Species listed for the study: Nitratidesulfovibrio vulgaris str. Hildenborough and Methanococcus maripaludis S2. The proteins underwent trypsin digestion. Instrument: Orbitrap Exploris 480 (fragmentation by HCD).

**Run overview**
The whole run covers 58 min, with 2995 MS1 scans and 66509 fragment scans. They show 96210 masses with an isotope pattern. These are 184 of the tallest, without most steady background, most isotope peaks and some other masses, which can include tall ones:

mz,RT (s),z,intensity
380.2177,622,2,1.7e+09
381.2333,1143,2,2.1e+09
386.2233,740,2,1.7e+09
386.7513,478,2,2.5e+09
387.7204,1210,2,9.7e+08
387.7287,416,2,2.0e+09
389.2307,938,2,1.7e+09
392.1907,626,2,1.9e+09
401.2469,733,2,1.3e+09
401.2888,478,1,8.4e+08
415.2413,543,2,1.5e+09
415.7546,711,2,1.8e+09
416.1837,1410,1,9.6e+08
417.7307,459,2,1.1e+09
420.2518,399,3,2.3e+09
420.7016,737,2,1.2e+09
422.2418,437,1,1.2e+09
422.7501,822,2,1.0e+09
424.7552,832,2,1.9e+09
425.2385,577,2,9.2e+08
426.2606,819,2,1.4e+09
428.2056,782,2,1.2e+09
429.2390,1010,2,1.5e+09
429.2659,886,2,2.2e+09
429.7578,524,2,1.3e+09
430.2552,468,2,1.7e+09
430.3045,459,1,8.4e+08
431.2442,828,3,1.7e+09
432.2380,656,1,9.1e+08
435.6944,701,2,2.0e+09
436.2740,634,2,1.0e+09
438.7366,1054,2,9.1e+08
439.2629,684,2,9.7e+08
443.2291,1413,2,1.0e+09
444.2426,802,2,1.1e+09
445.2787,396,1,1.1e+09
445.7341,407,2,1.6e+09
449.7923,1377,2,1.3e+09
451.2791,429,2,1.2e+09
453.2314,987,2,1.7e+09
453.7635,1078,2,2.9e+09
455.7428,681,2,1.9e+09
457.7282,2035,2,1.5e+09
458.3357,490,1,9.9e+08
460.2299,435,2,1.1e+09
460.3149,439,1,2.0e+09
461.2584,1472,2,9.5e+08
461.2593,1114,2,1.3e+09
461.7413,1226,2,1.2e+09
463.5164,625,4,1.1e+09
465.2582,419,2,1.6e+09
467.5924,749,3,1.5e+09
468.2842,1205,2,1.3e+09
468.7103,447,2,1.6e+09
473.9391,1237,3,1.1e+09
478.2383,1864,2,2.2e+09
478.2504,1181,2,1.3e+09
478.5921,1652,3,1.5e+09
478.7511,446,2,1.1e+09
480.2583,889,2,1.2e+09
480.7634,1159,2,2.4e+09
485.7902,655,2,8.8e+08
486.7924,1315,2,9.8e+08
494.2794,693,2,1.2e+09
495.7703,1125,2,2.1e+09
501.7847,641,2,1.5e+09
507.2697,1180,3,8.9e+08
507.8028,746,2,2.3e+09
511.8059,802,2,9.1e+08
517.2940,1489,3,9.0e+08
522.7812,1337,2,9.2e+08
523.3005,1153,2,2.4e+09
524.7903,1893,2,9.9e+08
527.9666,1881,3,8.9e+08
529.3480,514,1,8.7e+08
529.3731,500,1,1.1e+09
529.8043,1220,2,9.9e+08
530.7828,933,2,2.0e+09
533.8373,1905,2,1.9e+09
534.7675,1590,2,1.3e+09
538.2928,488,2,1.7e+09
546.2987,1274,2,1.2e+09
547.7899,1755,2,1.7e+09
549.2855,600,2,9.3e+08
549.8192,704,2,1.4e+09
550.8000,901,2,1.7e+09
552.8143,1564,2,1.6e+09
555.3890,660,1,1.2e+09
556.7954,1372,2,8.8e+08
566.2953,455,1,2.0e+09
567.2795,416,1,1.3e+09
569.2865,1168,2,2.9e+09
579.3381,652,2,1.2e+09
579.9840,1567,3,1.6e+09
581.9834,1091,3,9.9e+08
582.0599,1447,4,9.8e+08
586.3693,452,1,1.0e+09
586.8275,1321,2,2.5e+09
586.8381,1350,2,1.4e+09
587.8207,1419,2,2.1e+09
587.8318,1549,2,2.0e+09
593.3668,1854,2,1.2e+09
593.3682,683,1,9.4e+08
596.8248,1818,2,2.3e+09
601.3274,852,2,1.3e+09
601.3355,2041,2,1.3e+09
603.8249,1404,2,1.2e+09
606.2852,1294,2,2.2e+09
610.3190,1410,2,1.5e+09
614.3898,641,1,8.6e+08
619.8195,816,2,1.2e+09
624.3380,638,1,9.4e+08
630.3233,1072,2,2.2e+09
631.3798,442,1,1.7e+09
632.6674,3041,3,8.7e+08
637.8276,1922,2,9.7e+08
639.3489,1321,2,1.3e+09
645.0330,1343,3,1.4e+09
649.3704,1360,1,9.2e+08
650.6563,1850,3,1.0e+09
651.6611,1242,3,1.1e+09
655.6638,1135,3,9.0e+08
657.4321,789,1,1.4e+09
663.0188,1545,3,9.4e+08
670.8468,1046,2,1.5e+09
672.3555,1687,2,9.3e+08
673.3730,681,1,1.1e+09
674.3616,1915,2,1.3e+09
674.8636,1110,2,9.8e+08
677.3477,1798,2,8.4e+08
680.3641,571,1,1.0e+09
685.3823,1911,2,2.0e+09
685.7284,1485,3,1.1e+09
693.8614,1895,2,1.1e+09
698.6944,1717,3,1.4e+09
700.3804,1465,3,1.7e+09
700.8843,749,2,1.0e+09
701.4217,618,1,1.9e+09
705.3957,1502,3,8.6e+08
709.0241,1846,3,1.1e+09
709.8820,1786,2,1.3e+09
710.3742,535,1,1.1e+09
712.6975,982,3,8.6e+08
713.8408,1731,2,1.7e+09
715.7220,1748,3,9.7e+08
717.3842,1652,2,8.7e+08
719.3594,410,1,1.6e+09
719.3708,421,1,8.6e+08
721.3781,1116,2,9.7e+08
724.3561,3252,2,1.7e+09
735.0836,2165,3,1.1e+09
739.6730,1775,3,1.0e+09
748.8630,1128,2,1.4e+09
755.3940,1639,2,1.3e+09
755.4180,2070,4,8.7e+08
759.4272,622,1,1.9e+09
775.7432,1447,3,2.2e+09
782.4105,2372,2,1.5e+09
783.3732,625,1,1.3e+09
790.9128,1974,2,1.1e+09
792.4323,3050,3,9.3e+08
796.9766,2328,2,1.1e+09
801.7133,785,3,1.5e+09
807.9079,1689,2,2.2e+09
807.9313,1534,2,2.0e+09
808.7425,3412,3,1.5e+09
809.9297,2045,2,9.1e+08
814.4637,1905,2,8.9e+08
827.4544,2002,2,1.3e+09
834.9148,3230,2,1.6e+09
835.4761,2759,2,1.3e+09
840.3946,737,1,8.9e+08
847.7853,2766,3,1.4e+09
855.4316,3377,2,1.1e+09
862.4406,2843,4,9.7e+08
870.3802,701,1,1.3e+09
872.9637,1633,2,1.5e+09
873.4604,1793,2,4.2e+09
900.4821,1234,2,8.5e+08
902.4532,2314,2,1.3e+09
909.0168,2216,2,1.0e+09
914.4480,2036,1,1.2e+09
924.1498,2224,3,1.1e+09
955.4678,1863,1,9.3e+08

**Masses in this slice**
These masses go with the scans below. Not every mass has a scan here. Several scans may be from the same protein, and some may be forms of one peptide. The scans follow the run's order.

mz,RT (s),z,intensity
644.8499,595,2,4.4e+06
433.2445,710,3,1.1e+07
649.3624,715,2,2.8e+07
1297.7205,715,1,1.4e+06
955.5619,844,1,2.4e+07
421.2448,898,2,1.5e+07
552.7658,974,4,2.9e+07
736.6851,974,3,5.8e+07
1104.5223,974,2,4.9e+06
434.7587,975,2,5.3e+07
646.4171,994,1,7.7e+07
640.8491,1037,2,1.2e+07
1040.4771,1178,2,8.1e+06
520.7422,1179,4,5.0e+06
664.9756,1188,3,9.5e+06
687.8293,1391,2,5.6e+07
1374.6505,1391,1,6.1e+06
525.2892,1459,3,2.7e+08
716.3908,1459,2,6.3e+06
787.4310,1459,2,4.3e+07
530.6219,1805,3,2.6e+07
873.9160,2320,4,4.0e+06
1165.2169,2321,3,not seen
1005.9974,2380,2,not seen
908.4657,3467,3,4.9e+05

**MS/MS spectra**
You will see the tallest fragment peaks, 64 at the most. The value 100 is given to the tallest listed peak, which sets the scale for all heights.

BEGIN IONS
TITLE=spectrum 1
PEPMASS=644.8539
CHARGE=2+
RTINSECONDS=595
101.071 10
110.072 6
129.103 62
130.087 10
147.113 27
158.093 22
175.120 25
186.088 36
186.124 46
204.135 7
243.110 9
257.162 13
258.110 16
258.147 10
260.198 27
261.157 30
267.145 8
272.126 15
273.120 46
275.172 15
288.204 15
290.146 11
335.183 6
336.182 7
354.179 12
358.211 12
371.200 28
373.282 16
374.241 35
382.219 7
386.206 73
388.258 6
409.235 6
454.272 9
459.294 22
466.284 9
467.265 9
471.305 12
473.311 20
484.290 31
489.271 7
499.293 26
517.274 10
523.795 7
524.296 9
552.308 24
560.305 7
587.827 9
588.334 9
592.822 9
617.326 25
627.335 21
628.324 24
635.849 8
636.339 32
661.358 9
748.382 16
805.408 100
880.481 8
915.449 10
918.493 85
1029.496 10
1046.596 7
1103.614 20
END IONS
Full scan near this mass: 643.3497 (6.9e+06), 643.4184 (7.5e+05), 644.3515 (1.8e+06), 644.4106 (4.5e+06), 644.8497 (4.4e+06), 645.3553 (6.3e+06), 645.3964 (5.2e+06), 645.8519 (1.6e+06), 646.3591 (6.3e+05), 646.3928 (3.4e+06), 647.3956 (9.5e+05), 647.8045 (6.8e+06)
First choice: NAGKIGSTADNLK
How sure: firm
Source protein: Rubrerythrin, putative (DVU_2318, Q729N2, Nitratidesulfovibrio vulgaris)
Assignments:
- 129.103: y1-H2O+
- 130.087: y1-NH3+
- 147.113: y1+
- 158.093: a2+
- 186.088: b2+
- 186.124: int. GK
- 243.110: b3+
- 257.162: int. AGK
- 258.147: int. IGS
- 260.198: y2+
- 354.179: b4-NH3+
- 371.200: b4+
- 374.241: y3+
- 466.284: b5-H2O+
- 467.265: b5-NH3+
- 484.290: b5+
- 489.271: y4+
- 523.795: y10++
- 524.296: y10++ isotope
- 552.308: y11++
- 560.305: y5+
- 587.827: y12++
- 588.334: y12++ isotope
- 635.849: parent-H2O++
- 636.339: parent-NH3++
- 661.358: y6+
- 748.382: y7+
- 805.408: y8+
- 915.449: b10+
- 918.493: y9+
- 1029.496: b11+
- 1046.596: y10+
- 1103.614: y11+

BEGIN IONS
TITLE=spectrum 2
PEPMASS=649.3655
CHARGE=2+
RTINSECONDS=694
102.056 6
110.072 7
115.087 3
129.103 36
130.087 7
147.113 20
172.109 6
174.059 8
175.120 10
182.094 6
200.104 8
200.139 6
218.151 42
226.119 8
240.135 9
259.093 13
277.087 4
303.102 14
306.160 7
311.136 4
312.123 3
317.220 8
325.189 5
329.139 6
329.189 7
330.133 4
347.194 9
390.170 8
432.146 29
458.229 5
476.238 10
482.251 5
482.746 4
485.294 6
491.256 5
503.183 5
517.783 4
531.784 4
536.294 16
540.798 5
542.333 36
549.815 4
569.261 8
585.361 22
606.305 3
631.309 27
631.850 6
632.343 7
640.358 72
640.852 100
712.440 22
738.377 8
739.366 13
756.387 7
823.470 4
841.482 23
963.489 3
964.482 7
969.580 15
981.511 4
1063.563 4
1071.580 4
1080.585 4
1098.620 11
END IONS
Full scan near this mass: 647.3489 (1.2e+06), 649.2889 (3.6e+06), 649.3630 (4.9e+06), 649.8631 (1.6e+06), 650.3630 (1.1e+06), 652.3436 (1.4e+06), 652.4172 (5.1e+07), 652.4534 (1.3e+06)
First choice: QAEKEGLPQVAK
How sure: firm
Source protein: Rubrerythrin, putative (DVU_2318, Q729N2, Nitratidesulfovibrio vulgaris)
Assignments:
- 102.056: immonium E
- 129.103: y1-H2O+
- 130.087: y1-NH3+
- 147.113: y1+
- 172.109: a2+
- 182.094: b2-H2O+
- 200.104: b2+
- 200.139: y2-H2O+
- 218.151: y2+
- 226.119: int. PQ
- 311.136: b3-H2O+
- 312.123: b3-NH3+
- 317.220: y3+
- 325.189: int. PQV
- 458.229: int. AEKE
- 482.251: b9-H2O++
- 482.746: b9-NH3++
- 485.294: y9++
- 491.256: b9++
- 531.784: b10-H2O++
- 542.333: y5+
- 549.815: y10++
- 569.261: b5-NH3+
- 640.358: parent-H2O++
- 640.852: parent-NH3++
- 712.440: y7+
- 738.377: b7-H2O+
- 739.366: b7-NH3+
- 756.387: b7+
- 823.470: y8-H2O+
- 841.482: y8+
- 963.489: b9-H2O+
- 964.482: b9-NH3+
- 969.580: y9+
- 981.511: b9+
- 1080.585: b10+
- 1098.620: y10+

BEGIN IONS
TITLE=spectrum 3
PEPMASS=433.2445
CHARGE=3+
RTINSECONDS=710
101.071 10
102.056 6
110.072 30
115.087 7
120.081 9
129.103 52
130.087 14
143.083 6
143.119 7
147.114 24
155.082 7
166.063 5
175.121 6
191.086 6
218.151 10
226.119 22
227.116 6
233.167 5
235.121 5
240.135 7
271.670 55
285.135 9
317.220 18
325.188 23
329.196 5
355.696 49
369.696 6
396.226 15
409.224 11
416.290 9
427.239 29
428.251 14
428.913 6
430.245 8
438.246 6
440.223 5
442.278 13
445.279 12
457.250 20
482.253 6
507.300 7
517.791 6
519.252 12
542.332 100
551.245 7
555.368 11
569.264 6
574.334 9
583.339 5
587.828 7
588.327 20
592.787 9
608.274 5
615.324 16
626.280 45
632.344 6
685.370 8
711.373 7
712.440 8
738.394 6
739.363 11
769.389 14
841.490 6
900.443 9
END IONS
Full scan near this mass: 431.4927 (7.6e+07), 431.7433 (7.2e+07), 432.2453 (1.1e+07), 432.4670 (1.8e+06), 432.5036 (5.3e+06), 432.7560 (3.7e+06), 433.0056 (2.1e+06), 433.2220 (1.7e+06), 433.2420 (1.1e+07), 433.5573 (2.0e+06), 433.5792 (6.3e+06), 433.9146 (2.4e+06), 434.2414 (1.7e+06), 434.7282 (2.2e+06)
The same neutral mass as scan 2, at another charge and at about the same time. Shared peaks include that scan's y1+, y2+, y3+, y5+, y7+ and y8+.
First choice: QAEKEGLPQVAK
How sure: firm
Source protein: Rubrerythrin, putative (DVU_2318, Q729N2, Nitratidesulfovibrio vulgaris)
Assignments:
- 101.071: a1+
- 102.056: immonium E
- 129.103: y1-H2O+
- 130.087: y1-NH3+
- 147.114: y1+
- 218.151: y2+
- 226.119: int. PQ
- 271.670: y5++
- 285.135: b5-NH3++
- 317.220: y3+
- 325.188: int. PQV
- 369.696: b7-H2O++
- 396.226: int. GLPQ
- 427.239: parent-H2O+++
- 428.251: y4-NH3+
- 445.279: y4+
- 482.253: b9-H2O++
- 542.332: y5+
- 569.264: b5-NH3+
- 626.280: b6-NH3+
- 712.440: y7+
- 739.363: b7-NH3+
- 841.490: y8+

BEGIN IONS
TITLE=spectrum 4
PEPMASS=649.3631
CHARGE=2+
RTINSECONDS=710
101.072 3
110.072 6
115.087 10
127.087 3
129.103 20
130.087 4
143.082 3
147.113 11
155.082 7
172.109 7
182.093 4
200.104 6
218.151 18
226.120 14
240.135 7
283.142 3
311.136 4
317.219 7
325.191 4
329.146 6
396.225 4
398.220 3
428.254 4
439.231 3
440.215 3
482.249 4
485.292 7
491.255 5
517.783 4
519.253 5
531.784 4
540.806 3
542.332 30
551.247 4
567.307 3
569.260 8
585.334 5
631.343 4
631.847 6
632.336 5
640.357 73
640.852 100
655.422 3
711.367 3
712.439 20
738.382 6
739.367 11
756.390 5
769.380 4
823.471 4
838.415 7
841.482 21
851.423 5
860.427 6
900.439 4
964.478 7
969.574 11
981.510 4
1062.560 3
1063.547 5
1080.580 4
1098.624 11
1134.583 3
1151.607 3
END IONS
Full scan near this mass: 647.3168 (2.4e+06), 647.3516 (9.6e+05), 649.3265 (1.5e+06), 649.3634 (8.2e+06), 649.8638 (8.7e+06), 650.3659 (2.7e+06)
The same neutral mass as scan 3, at another charge and at about the same time. Recurring here: that scan's y1+, y2+, y3+, y5+, y7+ and y8+.
First choice: QAEKEGLPQVAK
How sure: firm
Source protein: Rubrerythrin, putative (DVU_2318, Q729N2, Nitratidesulfovibrio vulgaris)
Assignments:
- 101.072: a1+
- 129.103: y1-H2O+
- 130.087: y1-NH3+
- 147.113: y1+
- 172.109: a2+
- 182.093: b2-H2O+
- 200.104: b2+
- 218.151: y2+
- 226.120: int. PQ
- 311.136: b3-H2O+
- 317.219: y3+
- 325.191: int. PQV
- 329.146: b3+
- 396.225: int. GLPQ
- 428.254: y4-NH3+
- 439.231: b4-H2O+
- 440.215: b4-NH3+
- 482.249: b9-H2O++
- 485.292: y9++
- 491.255: b9++
- 531.784: b10-H2O++
- 540.806: y10-H2O++
- 542.332: y5+
- 567.307: b11-H2O++
- 569.260: b5-NH3+
- 585.334: y11++
- 640.357: parent-H2O++
- 640.852: parent-NH3++
- 655.422: y6+
- 712.439: y7+
- 738.382: b7-H2O+
- 739.367: b7-NH3+
- 756.390: b7+
- 823.471: y8-H2O+
- 841.482: y8+
- 964.478: b9-NH3+
- 969.574: y9+
- 981.510: b9+
- 1062.560: b10-H2O+
- 1063.547: b10-NH3+
- 1080.580: b10+
- 1098.624: y10+
- 1134.583: b11-NH3+
- 1151.607: b11+

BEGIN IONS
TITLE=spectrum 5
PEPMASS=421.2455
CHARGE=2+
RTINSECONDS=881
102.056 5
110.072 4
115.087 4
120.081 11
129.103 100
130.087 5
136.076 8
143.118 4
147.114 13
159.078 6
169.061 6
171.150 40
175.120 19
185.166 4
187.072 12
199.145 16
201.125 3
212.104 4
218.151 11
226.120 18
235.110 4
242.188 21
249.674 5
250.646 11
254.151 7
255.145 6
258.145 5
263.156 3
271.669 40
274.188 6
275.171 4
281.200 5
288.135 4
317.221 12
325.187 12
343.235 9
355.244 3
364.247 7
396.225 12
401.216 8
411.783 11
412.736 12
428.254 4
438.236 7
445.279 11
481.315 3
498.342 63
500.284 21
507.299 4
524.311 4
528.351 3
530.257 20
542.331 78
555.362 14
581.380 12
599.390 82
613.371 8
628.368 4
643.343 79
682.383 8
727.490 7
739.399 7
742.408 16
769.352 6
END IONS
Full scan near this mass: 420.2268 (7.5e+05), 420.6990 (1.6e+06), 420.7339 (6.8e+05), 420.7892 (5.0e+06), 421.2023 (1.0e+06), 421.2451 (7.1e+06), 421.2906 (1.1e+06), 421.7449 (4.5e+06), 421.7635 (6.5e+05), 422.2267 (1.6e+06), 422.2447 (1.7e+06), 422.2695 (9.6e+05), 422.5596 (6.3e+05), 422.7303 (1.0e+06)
Relative to scan 4, this peptide measures about 456.24 Da lighter. Shared peaks include scan 4's y1+, y2+, y3+ and y5+.
First choice: EGLPQVAK
How sure: firm
Source protein: Rubrerythrin, putative (DVU_2318, Q729N2, Nitratidesulfovibrio vulgaris)
Assignments:
- 102.056: a1+
- 129.103: y1-H2O+
- 130.087: y1-NH3+
- 147.114: y1+
- 159.078: a2+
- 169.061: b2-H2O+
- 187.072: b2+
- 201.125: y2-NH3+
- 218.151: y2+
- 263.156: y5-NH3++
- 271.669: y5++
- 317.221: y3+
- 325.187: int. PQV
- 396.225: int. GLPQ
- 428.254: y4-NH3+
- 445.279: y4+
- 542.331: y5+

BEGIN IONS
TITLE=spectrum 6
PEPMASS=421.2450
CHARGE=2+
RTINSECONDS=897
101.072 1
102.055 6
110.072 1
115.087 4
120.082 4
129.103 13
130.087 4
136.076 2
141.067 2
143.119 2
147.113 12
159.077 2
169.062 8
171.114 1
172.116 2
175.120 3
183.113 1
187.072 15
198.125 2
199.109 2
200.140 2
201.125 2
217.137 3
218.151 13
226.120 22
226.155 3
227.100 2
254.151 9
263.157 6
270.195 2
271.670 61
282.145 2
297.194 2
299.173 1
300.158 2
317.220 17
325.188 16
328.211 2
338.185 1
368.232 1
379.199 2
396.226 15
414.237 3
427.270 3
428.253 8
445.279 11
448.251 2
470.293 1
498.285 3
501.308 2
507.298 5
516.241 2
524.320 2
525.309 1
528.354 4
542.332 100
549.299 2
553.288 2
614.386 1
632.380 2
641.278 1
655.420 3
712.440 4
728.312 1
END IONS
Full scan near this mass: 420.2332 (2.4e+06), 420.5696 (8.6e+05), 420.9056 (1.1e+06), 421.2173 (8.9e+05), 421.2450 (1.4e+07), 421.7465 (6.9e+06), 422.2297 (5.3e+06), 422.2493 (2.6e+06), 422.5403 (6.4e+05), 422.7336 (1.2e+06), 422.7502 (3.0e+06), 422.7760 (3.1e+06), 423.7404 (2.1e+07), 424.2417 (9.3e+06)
Same precursor as scan 5 and at about the same time. Recurring here: that scan's b2+, y1+, y2+, y3+, y4+, y5+ and y5++.
First choice: EGLPQVAK
How sure: firm
Source protein: Rubrerythrin, putative (DVU_2318, Q729N2, Nitratidesulfovibrio vulgaris)
Assignments:
- 101.072: immonium Q
- 102.055: a1+
- 129.103: y1-H2O+
- 130.087: y1-NH3+
- 143.119: int. GL-CO
- 147.113: y1+
- 159.077: a2+
- 169.062: b2-H2O+
- 171.114: int. GL
- 187.072: b2+
- 198.125: int. PQ-CO
- 200.140: y2-H2O+
- 201.125: y2-NH3+
- 218.151: y2+
- 226.120: int. PQ
- 263.157: y5-NH3++
- 271.670: y5++
- 282.145: b3-H2O+
- 299.173: int. QVA
- 300.158: b3+
- 317.220: y3+
- 325.188: int. PQV
- 328.211: y6++
- 379.199: b4-H2O+
- 396.226: int. GLPQ
- 427.270: y4-H2O+
- 428.253: y4-NH3+
- 445.279: y4+
- 525.309: y5-NH3+
- 542.332: y5+
- 655.420: y6+
- 712.440: y7+

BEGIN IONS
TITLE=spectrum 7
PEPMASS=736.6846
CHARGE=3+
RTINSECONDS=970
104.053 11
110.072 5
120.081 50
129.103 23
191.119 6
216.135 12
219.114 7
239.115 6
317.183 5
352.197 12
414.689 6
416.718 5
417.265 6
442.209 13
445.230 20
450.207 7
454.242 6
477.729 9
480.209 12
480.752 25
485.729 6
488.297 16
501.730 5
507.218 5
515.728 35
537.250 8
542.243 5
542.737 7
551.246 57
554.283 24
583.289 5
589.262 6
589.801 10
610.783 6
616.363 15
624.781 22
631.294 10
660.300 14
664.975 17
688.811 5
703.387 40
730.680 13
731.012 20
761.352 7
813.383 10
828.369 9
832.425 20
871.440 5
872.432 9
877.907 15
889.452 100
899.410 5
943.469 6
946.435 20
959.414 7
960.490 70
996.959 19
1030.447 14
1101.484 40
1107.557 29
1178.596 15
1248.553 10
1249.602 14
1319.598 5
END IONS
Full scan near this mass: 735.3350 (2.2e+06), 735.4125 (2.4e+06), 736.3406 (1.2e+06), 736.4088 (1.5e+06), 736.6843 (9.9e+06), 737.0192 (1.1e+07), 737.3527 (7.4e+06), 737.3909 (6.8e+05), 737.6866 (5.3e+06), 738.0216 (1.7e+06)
First choice: SKTHENMMAAFAGESQANRK
How sure: firm
Source protein: Rubrerythrin, putative (DVU_2318, Q729N2, Nitratidesulfovibrio vulgaris)
Assignments:
- 104.053: immonium M
- 110.072: immonium H
- 120.081: immonium F
- 129.103: y1-H2O+
- 216.135: b2+
- 219.114: b4-NH3++
- 239.115: int. TH
- 317.183: b3+
- 352.197: y6++
- 414.689: b7++
- 416.718: y7++
- 445.230: y8++
- 454.242: b4+
- 480.209: b8++
- 480.752: y9++
- 488.297: y4+
- 507.218: b9-NH3++
- 515.728: b9++
- 542.243: b10-H2O++
- 542.737: b10-NH3++
- 551.246: b10++
- 554.283: y10++
- 583.289: b5+
- 589.801: y11++
- 624.781: b11++
- 631.294: y17+++
- 660.300: b12++
- 664.975: y18+++
- 688.811: b13++
- 703.387: y6+
- 730.680: parent-H2O+++
- 731.012: parent-NH3+++
- 813.383: y15++
- 828.369: b7+
- 832.425: y7+
- 871.440: y8-H2O+
- 872.432: y8-NH3+
- 877.907: y16++
- 889.452: y8+
- 943.469: y9-NH3+
- 946.435: y17++
- 959.414: b8+
- 960.490: y9+
- 996.959: y18++
- 1030.447: b9+
- 1101.484: b10+
- 1107.557: y10+
- 1178.596: y11+
- 1248.553: b11+
- 1319.598: b12+

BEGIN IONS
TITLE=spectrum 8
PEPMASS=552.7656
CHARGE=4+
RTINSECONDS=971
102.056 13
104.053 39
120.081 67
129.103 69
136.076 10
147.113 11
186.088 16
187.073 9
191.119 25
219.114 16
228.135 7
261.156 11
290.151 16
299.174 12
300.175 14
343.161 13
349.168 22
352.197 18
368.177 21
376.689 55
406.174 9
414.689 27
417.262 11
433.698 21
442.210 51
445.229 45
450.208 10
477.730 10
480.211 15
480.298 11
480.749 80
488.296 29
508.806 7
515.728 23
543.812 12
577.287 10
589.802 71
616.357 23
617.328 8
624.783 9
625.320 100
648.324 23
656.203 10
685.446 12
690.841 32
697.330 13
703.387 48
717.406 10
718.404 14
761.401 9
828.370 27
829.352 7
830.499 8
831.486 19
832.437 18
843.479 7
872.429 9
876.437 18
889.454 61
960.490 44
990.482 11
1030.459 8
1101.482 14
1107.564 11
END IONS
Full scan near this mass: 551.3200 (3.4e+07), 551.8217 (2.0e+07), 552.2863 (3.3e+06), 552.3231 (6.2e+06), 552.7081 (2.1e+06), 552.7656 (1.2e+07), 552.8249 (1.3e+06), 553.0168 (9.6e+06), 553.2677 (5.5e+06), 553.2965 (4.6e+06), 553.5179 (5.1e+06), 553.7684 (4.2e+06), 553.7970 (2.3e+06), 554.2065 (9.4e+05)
The same neutral mass as scan 7, in a different charge state and at about the same time. Shared peaks include scan 7's y6++, y7+, y8+, y8++, y9+, y9++, y10+ and y11++.
First choice: SKTHENMMAAFAGESQANRK
How sure: firm
Source protein: Rubrerythrin, putative (DVU_2318, Q729N2, Nitratidesulfovibrio vulgaris)
Assignments:
- 102.056: immonium E
- 104.053: immonium M
- 120.081: immonium F
- 129.103: y1-H2O+
- 147.113: y1+
- 186.088: int. AN
- 187.073: int. GE
- 219.114: b4-NH3++
- 290.151: int. AAF
- 299.174: b3-H2O+
- 349.168: b6++
- 352.197: y6++
- 406.174: b7-NH3++
- 414.689: b7++
- 417.262: y3+
- 445.229: y8++
- 480.211: b8++
- 480.749: y9++
- 488.296: y4+
- 515.728: b9++
- 589.802: y11++
- 616.357: y5+
- 624.783: b11++
- 625.320: y12++
- 690.841: y13++
- 697.330: b6+
- 703.387: y6+
- 828.370: b7+
- 832.437: y7+
- 872.429: y8-NH3+
- 889.454: y8+
- 960.490: y9+
- 1030.459: b9+
- 1101.482: b10+
- 1107.564: y10+
Probably co-isolated: LNDLASVDEK (2+), giving b2+ 228.135, b3+ 343.161, y5+ 577.287, y6+ 648.324, y8+ 876.437, y9+ 990.482

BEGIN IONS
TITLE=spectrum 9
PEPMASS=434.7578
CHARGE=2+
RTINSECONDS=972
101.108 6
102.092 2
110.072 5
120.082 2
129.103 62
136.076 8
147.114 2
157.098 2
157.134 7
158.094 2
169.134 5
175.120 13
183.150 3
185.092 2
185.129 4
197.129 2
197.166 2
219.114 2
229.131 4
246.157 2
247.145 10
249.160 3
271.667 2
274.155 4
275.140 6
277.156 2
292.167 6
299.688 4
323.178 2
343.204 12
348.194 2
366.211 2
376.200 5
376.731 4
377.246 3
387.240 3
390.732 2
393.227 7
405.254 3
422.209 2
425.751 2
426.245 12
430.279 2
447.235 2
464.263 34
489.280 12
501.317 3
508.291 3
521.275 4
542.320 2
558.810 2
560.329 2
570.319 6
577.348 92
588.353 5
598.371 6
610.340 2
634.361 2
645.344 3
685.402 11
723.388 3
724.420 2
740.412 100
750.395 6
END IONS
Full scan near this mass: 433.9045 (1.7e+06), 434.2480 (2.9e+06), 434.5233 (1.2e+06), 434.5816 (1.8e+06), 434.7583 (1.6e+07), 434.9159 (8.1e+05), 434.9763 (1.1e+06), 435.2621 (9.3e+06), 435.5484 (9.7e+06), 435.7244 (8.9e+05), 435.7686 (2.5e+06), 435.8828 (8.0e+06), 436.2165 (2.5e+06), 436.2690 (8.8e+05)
First choice: KYLAFAR
How sure: firm
Source protein: Rubrerythrin, putative (DVU_2318, Q729N2, Nitratidesulfovibrio vulgaris)
Assignments:
- 101.108: a1+
- 120.082: immonium F
- 136.076: immonium Y
- 157.134: int. LA-CO
- 158.094: y1-NH3+
- 175.120: y1+
- 185.129: int. LA
- 219.114: int. AF
- 229.131: y2-NH3+
- 246.157: y2+
- 249.160: int. YL-CO
- 274.155: b2-H2O+
- 275.140: b2-NH3+
- 277.156: int. YL
- 292.167: b2+
- 348.194: int. YLA
- 376.200: y3-NH3+
- 387.240: b3-H2O+
- 393.227: y3+
- 405.254: b3+
- 425.751: parent-H2O++
- 426.245: parent-NH3++
- 447.235: y4-NH3+
- 464.263: y4+
- 577.348: y5+
- 723.388: y6-NH3+
- 740.412: y6+

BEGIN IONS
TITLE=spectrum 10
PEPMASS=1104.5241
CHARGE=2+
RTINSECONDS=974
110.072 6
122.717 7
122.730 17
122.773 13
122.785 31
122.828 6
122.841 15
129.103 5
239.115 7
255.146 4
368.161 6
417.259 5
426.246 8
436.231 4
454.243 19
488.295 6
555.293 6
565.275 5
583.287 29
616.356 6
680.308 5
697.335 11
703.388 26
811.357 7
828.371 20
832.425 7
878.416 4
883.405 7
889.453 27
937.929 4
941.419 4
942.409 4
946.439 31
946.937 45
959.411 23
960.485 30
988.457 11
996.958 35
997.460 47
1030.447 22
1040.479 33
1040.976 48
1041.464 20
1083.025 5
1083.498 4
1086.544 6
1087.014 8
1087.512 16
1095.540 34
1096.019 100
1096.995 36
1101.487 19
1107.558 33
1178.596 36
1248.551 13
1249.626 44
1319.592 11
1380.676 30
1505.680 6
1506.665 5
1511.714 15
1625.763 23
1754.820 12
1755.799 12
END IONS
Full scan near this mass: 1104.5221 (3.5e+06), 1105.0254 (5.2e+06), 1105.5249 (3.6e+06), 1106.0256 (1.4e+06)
Same neutral mass as scan 8, at another charge and at about the same time. The peaks in common include that scan's y3+, y4+, y5+, y6+, y7+, y8+, y9+ and y10+.
First choice: SKTHENMMAAFAGESQANRK
How sure: firm
Source protein: Rubrerythrin, putative (DVU_2318, Q729N2, Nitratidesulfovibrio vulgaris)
Assignments:
- 110.072: immonium H
- 129.103: y1-H2O+
- 239.115: int. TH
- 368.161: int. THE
- 417.259: y3+
- 426.246: a4+
- 436.231: b4-H2O+
- 454.243: b4+
- 488.295: y4+
- 555.293: a5+
- 565.275: b5-H2O+
- 583.287: b5+
- 616.356: y5+
- 680.308: b6-NH3+
- 697.335: b6+
- 703.388: y6+
- 828.371: b7+
- 832.425: y7+
- 889.453: y8+
- 937.929: y17-NH3++
- 946.439: y17++
- 946.937: y17++ isotope
- 959.411: b8+
- 960.485: y9+
- 996.958: y18++
- 997.460: y18++ isotope
- 1030.447: b9+
- 1096.019: parent-NH3++
- 1101.487: b10+
- 1107.558: y10+
- 1178.596: y11+
- 1248.551: b11+
- 1249.626: y12+
- 1319.592: b12+
- 1380.676: y13+
- 1511.714: y14+
- 1625.763: y15+

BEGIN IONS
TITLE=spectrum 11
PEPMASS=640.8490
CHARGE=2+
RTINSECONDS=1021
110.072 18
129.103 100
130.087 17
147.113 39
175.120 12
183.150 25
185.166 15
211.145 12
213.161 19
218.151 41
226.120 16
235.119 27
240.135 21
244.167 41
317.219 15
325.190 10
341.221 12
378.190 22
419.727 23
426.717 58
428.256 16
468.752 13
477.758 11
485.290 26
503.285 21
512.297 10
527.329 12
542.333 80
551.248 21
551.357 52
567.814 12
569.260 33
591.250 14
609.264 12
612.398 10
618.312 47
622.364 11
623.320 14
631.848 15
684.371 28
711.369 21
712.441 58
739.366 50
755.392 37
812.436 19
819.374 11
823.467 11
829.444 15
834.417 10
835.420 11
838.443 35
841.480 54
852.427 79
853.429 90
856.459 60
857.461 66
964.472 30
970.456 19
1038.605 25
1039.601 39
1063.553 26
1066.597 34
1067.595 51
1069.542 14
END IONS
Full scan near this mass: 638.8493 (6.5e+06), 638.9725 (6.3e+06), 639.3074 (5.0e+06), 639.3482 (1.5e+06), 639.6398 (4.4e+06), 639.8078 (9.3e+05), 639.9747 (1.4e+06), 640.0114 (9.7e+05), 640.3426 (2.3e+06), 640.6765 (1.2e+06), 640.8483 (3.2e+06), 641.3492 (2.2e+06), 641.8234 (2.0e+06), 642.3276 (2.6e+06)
Compared with scan 4, this peptide measures about 17.03 Da lighter. Recurring here: that scan's y1+, y2+, y3+, y5+, y7+, y8+ and y9++. Shifted by that mass: that scan's b7+ to 739.366, b9+ to 964.472, b10+ to 1063.553.
First choice: (pyro)-QAEKEGLPQVAK
How sure: firm
Source protein: Rubrerythrin, putative (DVU_2318, Q729N2, Nitratidesulfovibrio vulgaris)
Assignments:
- 129.103: y1-H2O+
- 130.087: y1-NH3+
- 147.113: y1+
- 218.151: y2+
- 317.219: y3+
- 325.190: int. PQV
- 428.256: y4-NH3+
- 485.290: y9++
- 542.333: y5+
- 551.248: b5-H2O+
- 569.260: b5+
- 631.848: parent-H2O++
- 711.369: a7+
- 712.441: y7+
- 739.366: b7+
- 823.467: y8-H2O+
- 841.480: y8+
- 964.472: b9+
- 1063.553: b10+
Probably co-isolated: IGRIEDATPIPHDGTTPK (3+), giving y2+ 244.167, y5+ 503.285, y6+ 618.312, b6+ 684.371, y8+ 852.427, b8+ 856.459, b10+ 1066.597

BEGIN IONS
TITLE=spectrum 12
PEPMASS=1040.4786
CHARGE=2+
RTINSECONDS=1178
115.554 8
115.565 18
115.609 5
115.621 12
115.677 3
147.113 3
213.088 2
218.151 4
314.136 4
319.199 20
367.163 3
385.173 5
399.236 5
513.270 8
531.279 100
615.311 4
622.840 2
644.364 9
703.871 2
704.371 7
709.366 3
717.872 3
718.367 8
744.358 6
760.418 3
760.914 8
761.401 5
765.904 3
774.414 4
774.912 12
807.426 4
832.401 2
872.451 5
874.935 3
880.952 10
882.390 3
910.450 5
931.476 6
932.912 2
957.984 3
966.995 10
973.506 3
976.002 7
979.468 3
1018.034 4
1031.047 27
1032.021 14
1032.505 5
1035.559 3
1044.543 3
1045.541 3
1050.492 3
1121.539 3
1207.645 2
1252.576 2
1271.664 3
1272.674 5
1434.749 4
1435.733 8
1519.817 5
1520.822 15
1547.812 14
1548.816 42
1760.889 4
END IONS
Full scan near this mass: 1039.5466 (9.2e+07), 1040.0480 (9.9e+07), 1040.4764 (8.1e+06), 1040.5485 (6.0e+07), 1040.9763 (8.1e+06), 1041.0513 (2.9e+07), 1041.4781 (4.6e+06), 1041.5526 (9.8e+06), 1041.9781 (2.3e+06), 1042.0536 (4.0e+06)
Compared with scan 7, the neutral mass is about 128.09 Da lighter. Shifted by that mass, divided by the ion's charge: that scan's y9+ to 832.401 (y8+ here), y10+ to 979.468 (y9+ here), y11+ to 1050.492 (y10+ here), y17++ to 882.390 (y16++ here), y18++ to 932.912 (y17++ here).
First choice: SKTHENMMAAFAGESQANR
How sure: good
Source protein: Rubrerythrin, putative (DVU_2318, Q729N2, Nitratidesulfovibrio vulgaris)
Assignments:
- 832.401: y8+
- 882.390: y16++
- 932.912: y17++
- 979.468: y9+
- 1032.505: y10-H2O+
- 1050.492: y10+
- 1121.539: y11+
- 1252.576: y12+
Probably co-isolated: RLESEEKTAGGLYIPDTAK (2+), giving y1+ 147.113, y2+ 218.151, y3+ 319.199, b3+ 399.236, y5+ 531.279, b5+ 615.311, y6+ 644.364, b6+ 744.358, y7+ 807.426, b7+ 872.451, b8+ 973.506, b9+ 1044.543, b12+ 1271.664, b14+ 1547.812

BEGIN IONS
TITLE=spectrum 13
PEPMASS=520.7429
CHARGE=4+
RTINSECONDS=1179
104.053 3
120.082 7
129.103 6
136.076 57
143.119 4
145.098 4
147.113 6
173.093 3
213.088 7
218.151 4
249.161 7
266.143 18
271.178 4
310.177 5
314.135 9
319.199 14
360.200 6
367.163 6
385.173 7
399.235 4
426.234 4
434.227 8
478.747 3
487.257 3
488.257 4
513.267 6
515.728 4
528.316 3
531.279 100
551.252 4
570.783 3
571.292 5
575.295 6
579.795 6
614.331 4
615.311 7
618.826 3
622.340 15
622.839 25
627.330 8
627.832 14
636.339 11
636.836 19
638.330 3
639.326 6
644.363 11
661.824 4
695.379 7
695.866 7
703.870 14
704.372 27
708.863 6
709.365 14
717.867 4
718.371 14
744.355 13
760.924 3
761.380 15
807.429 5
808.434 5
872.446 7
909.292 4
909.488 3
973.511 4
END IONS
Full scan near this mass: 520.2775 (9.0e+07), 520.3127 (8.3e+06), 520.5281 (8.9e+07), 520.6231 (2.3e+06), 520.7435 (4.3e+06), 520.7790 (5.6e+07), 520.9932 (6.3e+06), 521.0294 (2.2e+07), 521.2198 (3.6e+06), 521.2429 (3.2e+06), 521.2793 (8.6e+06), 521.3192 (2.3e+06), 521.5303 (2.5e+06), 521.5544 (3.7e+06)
Relative to scan 7, this peptide measures about 128.09 Da lighter. The peaks in common include scan 7's b9++ and b10++. Shifted by that mass: scan 7's y4+ to 360.200 (y3+ here), y6+ to 575.295 (y5+ here).
First choice: SKTHENMMAAFAGESQANR
How sure: good
Source protein: Rubrerythrin, putative (DVU_2318, Q729N2, Nitratidesulfovibrio vulgaris)
Assignments:
- 104.053: immonium M
- 120.082: immonium F
- 360.200: y3+
- 488.257: y4+
- 515.728: b9++
- 551.252: b10++
- 575.295: y5+
Probably co-isolated: RLESEEKTAGGLYIPDTAK (4+), giving y1+ 147.113, y2+ 218.151, y3+ 319.199, b3+ 399.235, y4+ 434.227, y5+ 531.279, b5+ 615.311, y6+ 644.363, b6+ 744.355, y7+ 807.429, b7+ 872.446

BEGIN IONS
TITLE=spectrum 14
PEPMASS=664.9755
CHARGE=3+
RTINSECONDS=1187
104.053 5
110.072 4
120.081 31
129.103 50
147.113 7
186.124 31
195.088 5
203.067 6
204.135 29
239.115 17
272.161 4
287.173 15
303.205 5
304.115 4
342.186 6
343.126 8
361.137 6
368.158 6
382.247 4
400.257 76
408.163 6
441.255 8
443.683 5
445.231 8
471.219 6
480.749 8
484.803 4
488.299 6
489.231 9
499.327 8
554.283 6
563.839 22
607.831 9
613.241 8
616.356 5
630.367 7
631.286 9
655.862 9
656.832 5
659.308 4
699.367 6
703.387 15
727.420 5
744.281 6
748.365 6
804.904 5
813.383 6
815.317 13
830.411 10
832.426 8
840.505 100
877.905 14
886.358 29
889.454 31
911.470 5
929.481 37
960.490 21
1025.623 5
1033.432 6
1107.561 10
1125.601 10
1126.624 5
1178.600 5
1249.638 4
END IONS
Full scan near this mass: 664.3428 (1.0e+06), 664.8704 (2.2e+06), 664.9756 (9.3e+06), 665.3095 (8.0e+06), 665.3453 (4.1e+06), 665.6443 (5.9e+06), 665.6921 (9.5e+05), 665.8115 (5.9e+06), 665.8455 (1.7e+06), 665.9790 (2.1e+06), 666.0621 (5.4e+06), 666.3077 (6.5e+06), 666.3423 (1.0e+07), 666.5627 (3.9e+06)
Against scan 7, this peptide measures about 215.13 Da lighter. Shared peaks include scan 7's y8++, y9+, y9++, y10+, y10++, y11+, y15++ and y16++. Shifted by that mass: that scan's b4+ to 239.115 (b2+ here), b5+ to 368.158 (b3+ here), b7+ to 613.241 (b5+ here), b8+ to 744.281 (b6+ here), b9+ to 815.317 (b7+ here).
First choice: THENMMAAFAGESQANRK
How sure: firm
Source protein: Rubrerythrin, putative (DVU_2318, Q729N2, Nitratidesulfovibrio vulgaris)
Assignments:
- 104.053: immonium M
- 110.072: immonium H
- 120.081: immonium F
- 129.103: y1-H2O+
- 147.113: y1+
- 239.115: b2+
- 368.158: b3+
- 408.163: b7++
- 443.683: b8++
- 445.231: y8++
- 480.749: y9++
- 488.299: y4+
- 554.283: y10++
- 613.241: b5+
- 616.356: y5+
- 703.387: y6+
- 744.281: b6+
- 813.383: y15++
- 815.317: b7+
- 832.426: y7+
- 877.905: y16++
- 886.358: b8+
- 889.454: y8+
- 960.490: y9+
- 1033.432: b9+
- 1107.561: y10+
- 1178.600: y11+
- 1249.638: y12+

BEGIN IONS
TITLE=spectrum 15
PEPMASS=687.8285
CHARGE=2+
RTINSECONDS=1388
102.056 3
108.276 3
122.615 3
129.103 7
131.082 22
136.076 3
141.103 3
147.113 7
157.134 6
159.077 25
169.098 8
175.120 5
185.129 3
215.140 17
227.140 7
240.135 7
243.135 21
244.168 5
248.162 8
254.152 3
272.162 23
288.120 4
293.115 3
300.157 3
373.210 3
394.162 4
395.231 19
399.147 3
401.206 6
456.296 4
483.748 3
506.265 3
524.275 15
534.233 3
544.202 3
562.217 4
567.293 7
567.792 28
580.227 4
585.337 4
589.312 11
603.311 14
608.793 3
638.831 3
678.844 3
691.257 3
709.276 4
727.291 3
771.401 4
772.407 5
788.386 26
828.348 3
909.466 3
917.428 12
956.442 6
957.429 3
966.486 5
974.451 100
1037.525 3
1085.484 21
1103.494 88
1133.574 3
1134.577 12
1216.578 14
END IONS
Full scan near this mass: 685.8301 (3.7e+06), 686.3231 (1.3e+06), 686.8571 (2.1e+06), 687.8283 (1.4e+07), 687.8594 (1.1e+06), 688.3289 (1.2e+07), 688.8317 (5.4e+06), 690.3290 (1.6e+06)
First choice: SAIEGETYEFTK
How sure: firm
Source protein: Rubrerythrin, putative (DVU_2318, Q729N2, Nitratidesulfovibrio vulgaris)
Assignments:
- 102.056: immonium E
- 129.103: y1-H2O+
- 131.082: a2+
- 136.076: immonium Y
- 147.113: y1+
- 157.134: int. AI-CO
- 159.077: b2+
- 185.129: int. AI
- 215.140: int. IE-CO
- 243.135: int. IE
- 244.168: a3+
- 248.162: y2+
- 254.152: b3-H2O+
- 272.162: b3+
- 288.120: int. GET
- 293.115: int. YE
- 300.157: int. IEG
- 373.210: a4+
- 394.162: int. ETY
- 395.231: y3+
- 401.206: b4+
- 506.265: y4-H2O+
- 524.275: y4+
- 608.793: y10++
- 788.386: y6+
- 917.428: y7+
- 956.442: y8-H2O+
- 957.429: y8-NH3+
- 974.451: y8+
- 1085.484: y9-H2O+
- 1103.494: y9+
- 1216.578: y10+

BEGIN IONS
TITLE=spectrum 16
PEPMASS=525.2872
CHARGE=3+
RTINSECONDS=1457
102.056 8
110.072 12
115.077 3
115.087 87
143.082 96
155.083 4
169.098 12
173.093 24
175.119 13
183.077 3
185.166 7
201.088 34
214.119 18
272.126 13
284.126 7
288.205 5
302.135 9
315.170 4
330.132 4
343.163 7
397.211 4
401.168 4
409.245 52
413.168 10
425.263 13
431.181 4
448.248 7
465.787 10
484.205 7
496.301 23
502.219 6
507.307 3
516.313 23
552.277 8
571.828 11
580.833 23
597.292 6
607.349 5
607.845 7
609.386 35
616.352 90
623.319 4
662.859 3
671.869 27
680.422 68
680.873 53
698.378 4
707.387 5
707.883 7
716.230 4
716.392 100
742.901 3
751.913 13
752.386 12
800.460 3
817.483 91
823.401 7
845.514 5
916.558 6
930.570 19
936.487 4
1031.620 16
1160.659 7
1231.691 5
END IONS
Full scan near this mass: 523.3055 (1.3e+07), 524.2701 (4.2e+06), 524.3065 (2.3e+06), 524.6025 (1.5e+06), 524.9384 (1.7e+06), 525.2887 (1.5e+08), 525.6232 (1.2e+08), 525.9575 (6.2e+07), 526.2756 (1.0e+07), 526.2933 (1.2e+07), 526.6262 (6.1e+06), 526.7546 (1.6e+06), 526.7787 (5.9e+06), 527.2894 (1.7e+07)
First choice: AAAEAETIHALAHLR
How sure: firm
Source protein: Rubrerythrin, putative (DVU_2318, Q729N2, Nitratidesulfovibrio vulgaris)
Assignments:
- 102.056: immonium E
- 110.072: immonium H
- 115.087: a2+
- 143.082: b2+
- 173.093: int. AE-CO
- 175.119: y1+
- 183.077: int. AE-H2O
- 201.088: int. AE
- 214.119: b3+
- 272.126: int. AAE
- 284.126: int. AET-H2O
- 288.205: y2+
- 302.135: int. AET
- 315.170: a4+
- 330.132: int. EAE
- 343.163: b4+
- 401.168: int. AEAE
- 409.245: y7++
- 425.263: y3+
- 431.181: int. EAET
- 465.787: y8++
- 496.301: y4+
- 507.307: y9-H2O++
- 516.313: y9++
- 571.828: y10-H2O++
- 580.833: y10++
- 607.349: y11-H2O++
- 607.845: y11-H2O++ isotope
- 609.386: y5+
- 616.352: y11++
- 671.869: y12-H2O++
- 680.422: y6+
- 680.873: y12++
- 707.387: y13-H2O++
- 707.883: y13-NH3++
- 716.392: y13++
- 742.901: y14-H2O++
- 751.913: y14++
- 800.460: y7-NH3+
- 817.483: y7+
- 930.570: y8+
- 1031.620: y9+
- 1160.659: y10+
- 1231.691: y11+

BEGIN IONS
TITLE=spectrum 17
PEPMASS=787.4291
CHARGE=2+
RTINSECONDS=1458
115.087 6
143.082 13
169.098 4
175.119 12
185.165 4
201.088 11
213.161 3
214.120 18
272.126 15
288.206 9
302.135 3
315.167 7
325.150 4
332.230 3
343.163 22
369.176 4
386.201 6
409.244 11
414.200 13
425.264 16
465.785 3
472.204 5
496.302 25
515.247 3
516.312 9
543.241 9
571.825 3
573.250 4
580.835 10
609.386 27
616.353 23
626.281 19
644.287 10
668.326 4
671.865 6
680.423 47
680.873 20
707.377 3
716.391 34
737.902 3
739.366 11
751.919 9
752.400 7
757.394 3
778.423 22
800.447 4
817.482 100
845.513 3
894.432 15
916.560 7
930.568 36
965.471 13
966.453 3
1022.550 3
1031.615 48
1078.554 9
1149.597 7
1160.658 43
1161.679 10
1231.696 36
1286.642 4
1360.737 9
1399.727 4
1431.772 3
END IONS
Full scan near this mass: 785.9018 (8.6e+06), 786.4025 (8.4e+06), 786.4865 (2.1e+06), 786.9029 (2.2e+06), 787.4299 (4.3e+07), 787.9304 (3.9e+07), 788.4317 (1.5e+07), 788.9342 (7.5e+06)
The same neutral mass as scan 16, at another charge and at about the same time. The peaks in common include scan 16's y9++, y10+, y10++, y11+, y11++, y12++, y13++ and y14++.
First choice: AAAEAETIHALAHLR
How sure: firm
Source protein: Rubrerythrin, putative (DVU_2318, Q729N2, Nitratidesulfovibrio vulgaris)
Assignments:
- 115.087: a2+
- 143.082: b2+
- 175.119: y1+
- 201.088: int. AE
- 214.120: b3+
- 272.126: int. AAE
- 288.206: y2+
- 302.135: int. AET
- 315.167: a4+
- 325.150: b4-H2O+
- 343.163: b4+
- 409.244: y7++
- 414.200: b5+
- 425.264: y3+
- 465.785: y8++
- 496.302: y4+
- 515.247: a6+
- 516.312: y9++
- 543.241: b6+
- 571.825: y10-H2O++
- 580.835: y10++
- 609.386: y5+
- 616.353: y11++
- 626.281: b7-H2O+
- 644.287: b7+
- 671.865: y12-H2O++
- 680.423: y6+
- 680.873: y12++
- 716.391: y13++
- 739.366: b8-H2O+
- 751.919: y14++
- 778.423: parent-H2O++
- 800.447: y7-NH3+
- 817.482: y7+
- 894.432: b9+
- 930.568: y8+
- 965.471: b10+
- 1031.615: y9+
- 1078.554: b11+
- 1149.597: b12+
- 1160.658: y10+
- 1231.696: y11+
- 1286.642: b13+
- 1360.737: y12+
- 1399.727: b14+
- 1431.772: y13+

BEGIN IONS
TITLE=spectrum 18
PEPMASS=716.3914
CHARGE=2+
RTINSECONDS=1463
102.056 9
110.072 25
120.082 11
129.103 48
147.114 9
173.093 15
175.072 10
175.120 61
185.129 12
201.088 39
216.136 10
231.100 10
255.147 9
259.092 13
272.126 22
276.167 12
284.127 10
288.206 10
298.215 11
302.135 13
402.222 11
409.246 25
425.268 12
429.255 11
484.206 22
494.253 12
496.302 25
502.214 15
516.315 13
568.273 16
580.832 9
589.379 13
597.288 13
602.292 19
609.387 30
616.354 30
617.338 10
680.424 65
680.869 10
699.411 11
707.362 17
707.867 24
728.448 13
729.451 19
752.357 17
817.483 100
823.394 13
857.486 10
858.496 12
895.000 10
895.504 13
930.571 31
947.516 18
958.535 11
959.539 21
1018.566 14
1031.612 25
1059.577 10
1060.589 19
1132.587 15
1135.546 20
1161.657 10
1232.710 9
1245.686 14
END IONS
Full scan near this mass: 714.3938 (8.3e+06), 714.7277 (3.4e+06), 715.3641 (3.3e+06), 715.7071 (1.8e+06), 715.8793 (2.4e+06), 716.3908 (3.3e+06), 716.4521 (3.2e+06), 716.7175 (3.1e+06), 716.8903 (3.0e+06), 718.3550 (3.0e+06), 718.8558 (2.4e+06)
Against scan 16, this peptide measures about 142.07 Da lighter. The two peak together, so the shorter may have broken off the longer in the ion source. The peaks in common include scan 16's y7+, y7++, y8+, y9+, y9++, y10++, y11++ and y12++. Moved by the same mass: scan 16's b4+ to 201.088 (b2+ here).
First choice: AEAETIHALAHLR
How sure: firm
Source protein: Rubrerythrin, putative (DVU_2318, Q729N2, Nitratidesulfovibrio vulgaris)
Assignments:
- 102.056: immonium E
- 110.072: immonium H
- 173.093: a2+
- 175.120: y1+
- 185.129: int. AL
- 201.088: b2+
- 231.100: int. ET
- 272.126: b3+
- 284.127: int. AET-H2O
- 288.206: y2+
- 302.135: int. AET
- 409.246: y7++
- 425.268: y3+
- 484.206: b5-H2O+
- 496.302: y4+
- 502.214: b5+
- 516.315: y9++
- 580.832: y10++
- 597.288: b6-H2O+
- 609.387: y5+
- 616.354: y11++
- 680.424: y6+
- 680.869: y12++
- 707.867: parent-NH3++
- 752.357: b7+
- 817.483: y7+
- 823.394: b8+
- 930.571: y8+
- 1031.612: y9+

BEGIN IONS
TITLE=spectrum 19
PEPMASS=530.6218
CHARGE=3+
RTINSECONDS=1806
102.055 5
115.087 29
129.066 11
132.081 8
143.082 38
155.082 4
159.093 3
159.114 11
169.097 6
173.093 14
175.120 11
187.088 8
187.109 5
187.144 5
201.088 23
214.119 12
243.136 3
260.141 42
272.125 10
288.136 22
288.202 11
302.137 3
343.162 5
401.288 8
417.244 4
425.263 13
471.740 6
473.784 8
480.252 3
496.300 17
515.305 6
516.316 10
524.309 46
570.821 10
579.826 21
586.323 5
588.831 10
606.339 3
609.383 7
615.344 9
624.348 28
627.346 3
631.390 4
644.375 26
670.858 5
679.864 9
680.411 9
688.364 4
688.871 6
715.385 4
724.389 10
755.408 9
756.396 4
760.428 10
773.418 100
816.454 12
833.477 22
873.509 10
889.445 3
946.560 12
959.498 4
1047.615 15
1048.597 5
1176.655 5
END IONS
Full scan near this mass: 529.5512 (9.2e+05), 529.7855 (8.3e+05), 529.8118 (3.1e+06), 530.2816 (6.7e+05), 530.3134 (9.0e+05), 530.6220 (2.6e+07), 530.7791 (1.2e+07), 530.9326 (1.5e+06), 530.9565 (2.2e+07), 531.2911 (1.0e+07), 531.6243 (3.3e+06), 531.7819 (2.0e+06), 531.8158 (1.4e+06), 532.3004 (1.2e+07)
Against scan 17, this peptide measures about 16.00 Da heavier. The peaks in common include scan 17's b2+, b3+, b4+, y1+, y2+, y3+, y4+ and y5+. Moved by the same mass, divided by the ion's charge: that scan's y7+ to 833.477, y7++ to 417.244, y8+ to 946.560, y8++ to 473.784, y9+ to 1047.615.
First choice: AAAEAETIH(ox)ALAHLR
How sure: fair
Source protein: Rubrerythrin, putative (DVU_2318, Q729N2, Nitratidesulfovibrio vulgaris), if the peptide is right
Assignments:
- 102.055: immonium E
- 115.087: a2+
- 143.082: b2+
- 173.093: int. AE-CO
- 175.120: y1+
- 201.088: int. AE
- 214.119: b3+
- 272.125: int. AAE
- 288.202: y2+
- 302.137: int. AET
- 343.162: b4+
- 417.244: y7++
- 425.263: y3+
- 473.784: y8++
- 496.300: y4+
- 515.305: y9-H2O++
- 524.309: y9++
- 579.826: y10-H2O++
- 588.831: y10++
- 609.383: y5+
- 615.344: y11-H2O++
- 624.348: y11++
- 679.864: y12-H2O++
- 688.871: y12++
- 715.385: y13-H2O++
- 724.389: y13++
- 816.454: y7-NH3+
- 833.477: y7+
- 946.560: y8+
- 1047.615: y9+
- 1176.655: y10+

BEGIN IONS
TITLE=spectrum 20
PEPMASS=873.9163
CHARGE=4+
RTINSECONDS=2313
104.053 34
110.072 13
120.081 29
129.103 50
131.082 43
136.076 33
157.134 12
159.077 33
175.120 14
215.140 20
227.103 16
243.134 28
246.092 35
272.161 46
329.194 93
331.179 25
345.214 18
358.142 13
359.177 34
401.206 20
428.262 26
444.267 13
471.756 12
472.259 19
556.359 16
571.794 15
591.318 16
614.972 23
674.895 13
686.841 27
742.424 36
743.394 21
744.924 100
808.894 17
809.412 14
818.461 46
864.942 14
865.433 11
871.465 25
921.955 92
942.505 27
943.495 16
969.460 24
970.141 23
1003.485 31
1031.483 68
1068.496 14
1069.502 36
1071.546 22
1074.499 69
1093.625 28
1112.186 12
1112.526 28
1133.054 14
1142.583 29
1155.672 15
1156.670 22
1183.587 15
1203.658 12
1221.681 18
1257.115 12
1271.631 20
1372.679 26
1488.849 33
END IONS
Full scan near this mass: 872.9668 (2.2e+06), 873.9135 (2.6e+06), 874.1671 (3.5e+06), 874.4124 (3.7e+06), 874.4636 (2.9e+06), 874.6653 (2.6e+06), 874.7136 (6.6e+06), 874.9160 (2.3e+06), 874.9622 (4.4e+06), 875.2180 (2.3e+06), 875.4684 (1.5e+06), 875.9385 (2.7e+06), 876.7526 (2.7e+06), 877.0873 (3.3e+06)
Against scan 15, this peptide measures about 2117.99 Da heavier. The peaks in common include that scan's b2+, b3+ and b4+.
First choice: SAIEGETYEFTKMYPEMITEAEAEGEKVPGR
How sure: firm
Source protein: Rubrerythrin, putative (DVU_2318, Q729N2, Nitratidesulfovibrio vulgaris)
Assignments:
- 104.053: immonium M
- 120.081: immonium F
- 131.082: a2+
- 136.076: immonium Y
- 159.077: b2+
- 175.120: y1+
- 215.140: int. IT
- 227.103: int. PE
- 243.134: int. IE
- 272.161: b3+
- 329.194: y3+
- 401.206: b4+
- 428.262: y4+
- 471.756: y9++
- 556.359: y5+
- 571.794: y11++
- 614.972: y17+++
- 686.841: y13++
- 742.424: y7+
- 871.465: y8+
- 921.955: y17++
- 942.505: y9+
- 969.460: y25+++
- 1003.485: y18++
- 1031.483: y27+++
- 1071.546: y10+
- 1074.499: y28+++
- 1112.186: y29+++
- 1112.526: y29+++ isotope
- 1133.054: y20++
- 1142.583: y11+
- 1183.587: y21++
- 1257.115: y22++
- 1271.631: y12+
- 1372.679: y13+
Probably co-isolated: GGMILSTEDNGKTLNSQIFPGIQGGPLMHVIAAK (4+), giving b3+ 246.092, b4+ 359.177, b5+ 472.259, y11+ 1093.625, y12+ 1221.681, y15+ 1488.849

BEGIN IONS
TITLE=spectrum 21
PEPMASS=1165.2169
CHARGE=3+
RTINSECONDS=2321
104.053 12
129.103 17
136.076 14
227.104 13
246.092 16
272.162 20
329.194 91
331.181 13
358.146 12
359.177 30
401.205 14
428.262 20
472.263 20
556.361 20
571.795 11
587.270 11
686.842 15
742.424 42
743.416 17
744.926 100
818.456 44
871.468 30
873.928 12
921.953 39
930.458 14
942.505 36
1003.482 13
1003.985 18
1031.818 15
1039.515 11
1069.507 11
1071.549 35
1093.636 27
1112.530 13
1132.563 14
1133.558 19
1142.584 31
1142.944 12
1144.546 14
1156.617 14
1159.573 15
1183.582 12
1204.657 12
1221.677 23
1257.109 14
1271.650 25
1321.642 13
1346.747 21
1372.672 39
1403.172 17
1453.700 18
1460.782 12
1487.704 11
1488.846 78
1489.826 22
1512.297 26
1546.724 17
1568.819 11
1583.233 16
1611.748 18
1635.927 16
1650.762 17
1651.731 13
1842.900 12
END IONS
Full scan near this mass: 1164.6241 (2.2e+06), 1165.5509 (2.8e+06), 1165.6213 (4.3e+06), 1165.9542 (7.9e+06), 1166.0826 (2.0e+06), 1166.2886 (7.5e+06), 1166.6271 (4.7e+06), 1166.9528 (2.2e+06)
First choice: SAIEGETYEFTKMYPEMITEAEAEGEKVPGR with an M+1 precursor
How sure: firm
Source protein: Rubrerythrin, putative (DVU_2318, Q729N2, Nitratidesulfovibrio vulgaris)
Assignments:
- 104.053: immonium M
- 136.076: immonium Y
- 227.104: int. PE
- 272.162: b3+
- 329.194: y3+
- 358.146: int. PEM
- 401.205: b4+
- 428.262: y4+
- 556.361: y5+
- 571.795: y11++
- 587.270: b6+
- 686.842: y13++
- 742.424: y7+
- 871.468: y8+
- 921.953: y17++
- 942.505: y9+
- 1003.482: y18++
- 1003.985: y18++ isotope
- 1071.549: y10+
- 1142.584: y11+
- 1183.582: y21++
- 1257.109: y22++
- 1321.642: y23++
- 1372.672: y13+
- 1403.172: y24++
- 1453.700: y25++
- 1546.724: y27++
- 1650.762: b14+
- 1842.900: y17+

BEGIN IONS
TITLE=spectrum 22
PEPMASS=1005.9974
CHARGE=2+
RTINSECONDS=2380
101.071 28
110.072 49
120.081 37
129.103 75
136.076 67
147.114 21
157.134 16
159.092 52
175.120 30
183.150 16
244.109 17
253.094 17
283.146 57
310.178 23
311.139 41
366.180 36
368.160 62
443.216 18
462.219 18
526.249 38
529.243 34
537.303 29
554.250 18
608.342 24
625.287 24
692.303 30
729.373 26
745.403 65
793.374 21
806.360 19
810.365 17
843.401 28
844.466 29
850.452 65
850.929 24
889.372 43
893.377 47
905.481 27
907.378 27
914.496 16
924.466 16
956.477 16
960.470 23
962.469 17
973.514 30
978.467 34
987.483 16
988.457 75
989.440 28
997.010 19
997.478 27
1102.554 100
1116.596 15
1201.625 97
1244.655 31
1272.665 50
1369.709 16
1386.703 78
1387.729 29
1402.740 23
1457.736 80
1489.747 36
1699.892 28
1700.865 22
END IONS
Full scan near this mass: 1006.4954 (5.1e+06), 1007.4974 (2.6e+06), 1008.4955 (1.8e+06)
First choice: YFGWANAVEEVHANLYK
How sure: firm
Source protein: Rubrerythrin, putative (DVU_2318, Q729N2, Nitratidesulfovibrio vulgaris)
Assignments:
- 110.072: immonium H
- 120.081: immonium F
- 129.103: y1-H2O+
- 136.076: immonium Y
- 147.114: y1+
- 159.092: immonium W
- 244.109: int. GW
- 283.146: a2+
- 310.178: y2+
- 311.139: b2+
- 366.180: int. EVH
- 368.160: b3+
- 526.249: a4+
- 537.303: y4+
- 554.250: b4+
- 608.342: y5+
- 625.287: b5+
- 729.373: y13++
- 745.403: y6+
- 810.365: b7+
- 844.466: y7+
- 850.929: y15++
- 924.466: y16++
- 956.477: y8-NH3+
- 973.514: y8+
- 997.478: parent-NH3++
- 1102.554: y9+
- 1201.625: y10+
- 1272.665: y11+
- 1386.703: y12+
- 1457.736: y13+
- 1700.865: y15+

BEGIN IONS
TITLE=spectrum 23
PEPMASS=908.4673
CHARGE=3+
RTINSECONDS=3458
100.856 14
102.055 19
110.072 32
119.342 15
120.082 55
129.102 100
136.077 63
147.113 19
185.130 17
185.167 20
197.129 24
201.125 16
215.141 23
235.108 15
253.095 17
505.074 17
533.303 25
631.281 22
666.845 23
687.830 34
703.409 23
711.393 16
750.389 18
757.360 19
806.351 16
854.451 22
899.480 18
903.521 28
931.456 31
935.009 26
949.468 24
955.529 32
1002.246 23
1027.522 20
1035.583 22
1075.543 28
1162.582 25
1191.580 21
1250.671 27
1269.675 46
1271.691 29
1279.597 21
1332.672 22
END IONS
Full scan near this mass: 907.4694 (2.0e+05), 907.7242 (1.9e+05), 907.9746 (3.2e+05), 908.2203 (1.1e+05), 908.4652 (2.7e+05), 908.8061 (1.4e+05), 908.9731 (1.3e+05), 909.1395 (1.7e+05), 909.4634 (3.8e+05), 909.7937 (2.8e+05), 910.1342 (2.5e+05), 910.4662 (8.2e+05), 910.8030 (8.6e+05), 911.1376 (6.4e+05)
First choice: unassigned

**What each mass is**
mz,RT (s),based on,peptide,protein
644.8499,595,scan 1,NAGKIGSTADNLK,"Rubrerythrin, putative (Q729N2)"
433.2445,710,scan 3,QAEKEGLPQVAK,"Rubrerythrin, putative (Q729N2)"
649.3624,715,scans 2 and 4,QAEKEGLPQVAK,"Rubrerythrin, putative (Q729N2)"
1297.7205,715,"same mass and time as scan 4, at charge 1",QAEKEGLPQVAK,"Rubrerythrin, putative (Q729N2)"
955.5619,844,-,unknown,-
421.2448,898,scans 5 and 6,EGLPQVAK,"Rubrerythrin, putative (Q729N2)"
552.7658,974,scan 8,SKTHENMMAAFAGESQANRK,"Rubrerythrin, putative (Q729N2)"
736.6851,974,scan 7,SKTHENMMAAFAGESQANRK,"Rubrerythrin, putative (Q729N2)"
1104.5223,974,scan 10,SKTHENMMAAFAGESQANRK,"Rubrerythrin, putative (Q729N2)"
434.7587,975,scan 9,KYLAFAR,"Rubrerythrin, putative (Q729N2)"
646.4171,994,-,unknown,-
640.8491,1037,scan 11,(pyro)-QAEKEGLPQVAK,"Rubrerythrin, putative (Q729N2)"
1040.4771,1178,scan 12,SKTHENMMAAFAGESQANR,"Rubrerythrin, putative (Q729N2)"
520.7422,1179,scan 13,SKTHENMMAAFAGESQANR,"Rubrerythrin, putative (Q729N2)"
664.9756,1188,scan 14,THENMMAAFAGESQANRK,"Rubrerythrin, putative (Q729N2)"
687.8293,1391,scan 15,SAIEGETYEFTK,"Rubrerythrin, putative (Q729N2)"
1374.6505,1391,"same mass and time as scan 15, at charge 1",SAIEGETYEFTK,"Rubrerythrin, putative (Q729N2)"
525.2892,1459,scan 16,AAAEAETIHALAHLR,"Rubrerythrin, putative (Q729N2)"
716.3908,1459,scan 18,AEAETIHALAHLR,"Rubrerythrin, putative (Q729N2)"
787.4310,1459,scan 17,AAAEAETIHALAHLR,"Rubrerythrin, putative (Q729N2)"
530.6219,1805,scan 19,AAAEAETIH(ox)ALAHLR (uncertain),"Rubrerythrin, putative (Q729N2), if the peptide is right"
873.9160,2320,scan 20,SAIEGETYEFTKMYPEMITEAEAEGEKVPGR,"Rubrerythrin, putative (Q729N2)"
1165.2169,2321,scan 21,SAIEGETYEFTKMYPEMITEAEAEGEKVPGR with an M+1 precursor,"Rubrerythrin, putative (Q729N2)"
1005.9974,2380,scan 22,YFGWANAVEEVHANLYK,"Rubrerythrin, putative (Q729N2)"
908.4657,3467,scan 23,unknown,-

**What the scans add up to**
- Scans 1, 2, 3, 4, 5, 6, 7, 8, 9, 10, 11, 12, 13, 14, 15, 16, 17, 18, 20, 21 and 22: 12 peptides of Rubrerythrin, putative (DVU_2318, Q729N2, Nitratidesulfovibrio vulgaris). These scans cover residues 2-39 and 43-118 of its 164 residues. Scan 19 may belong here too.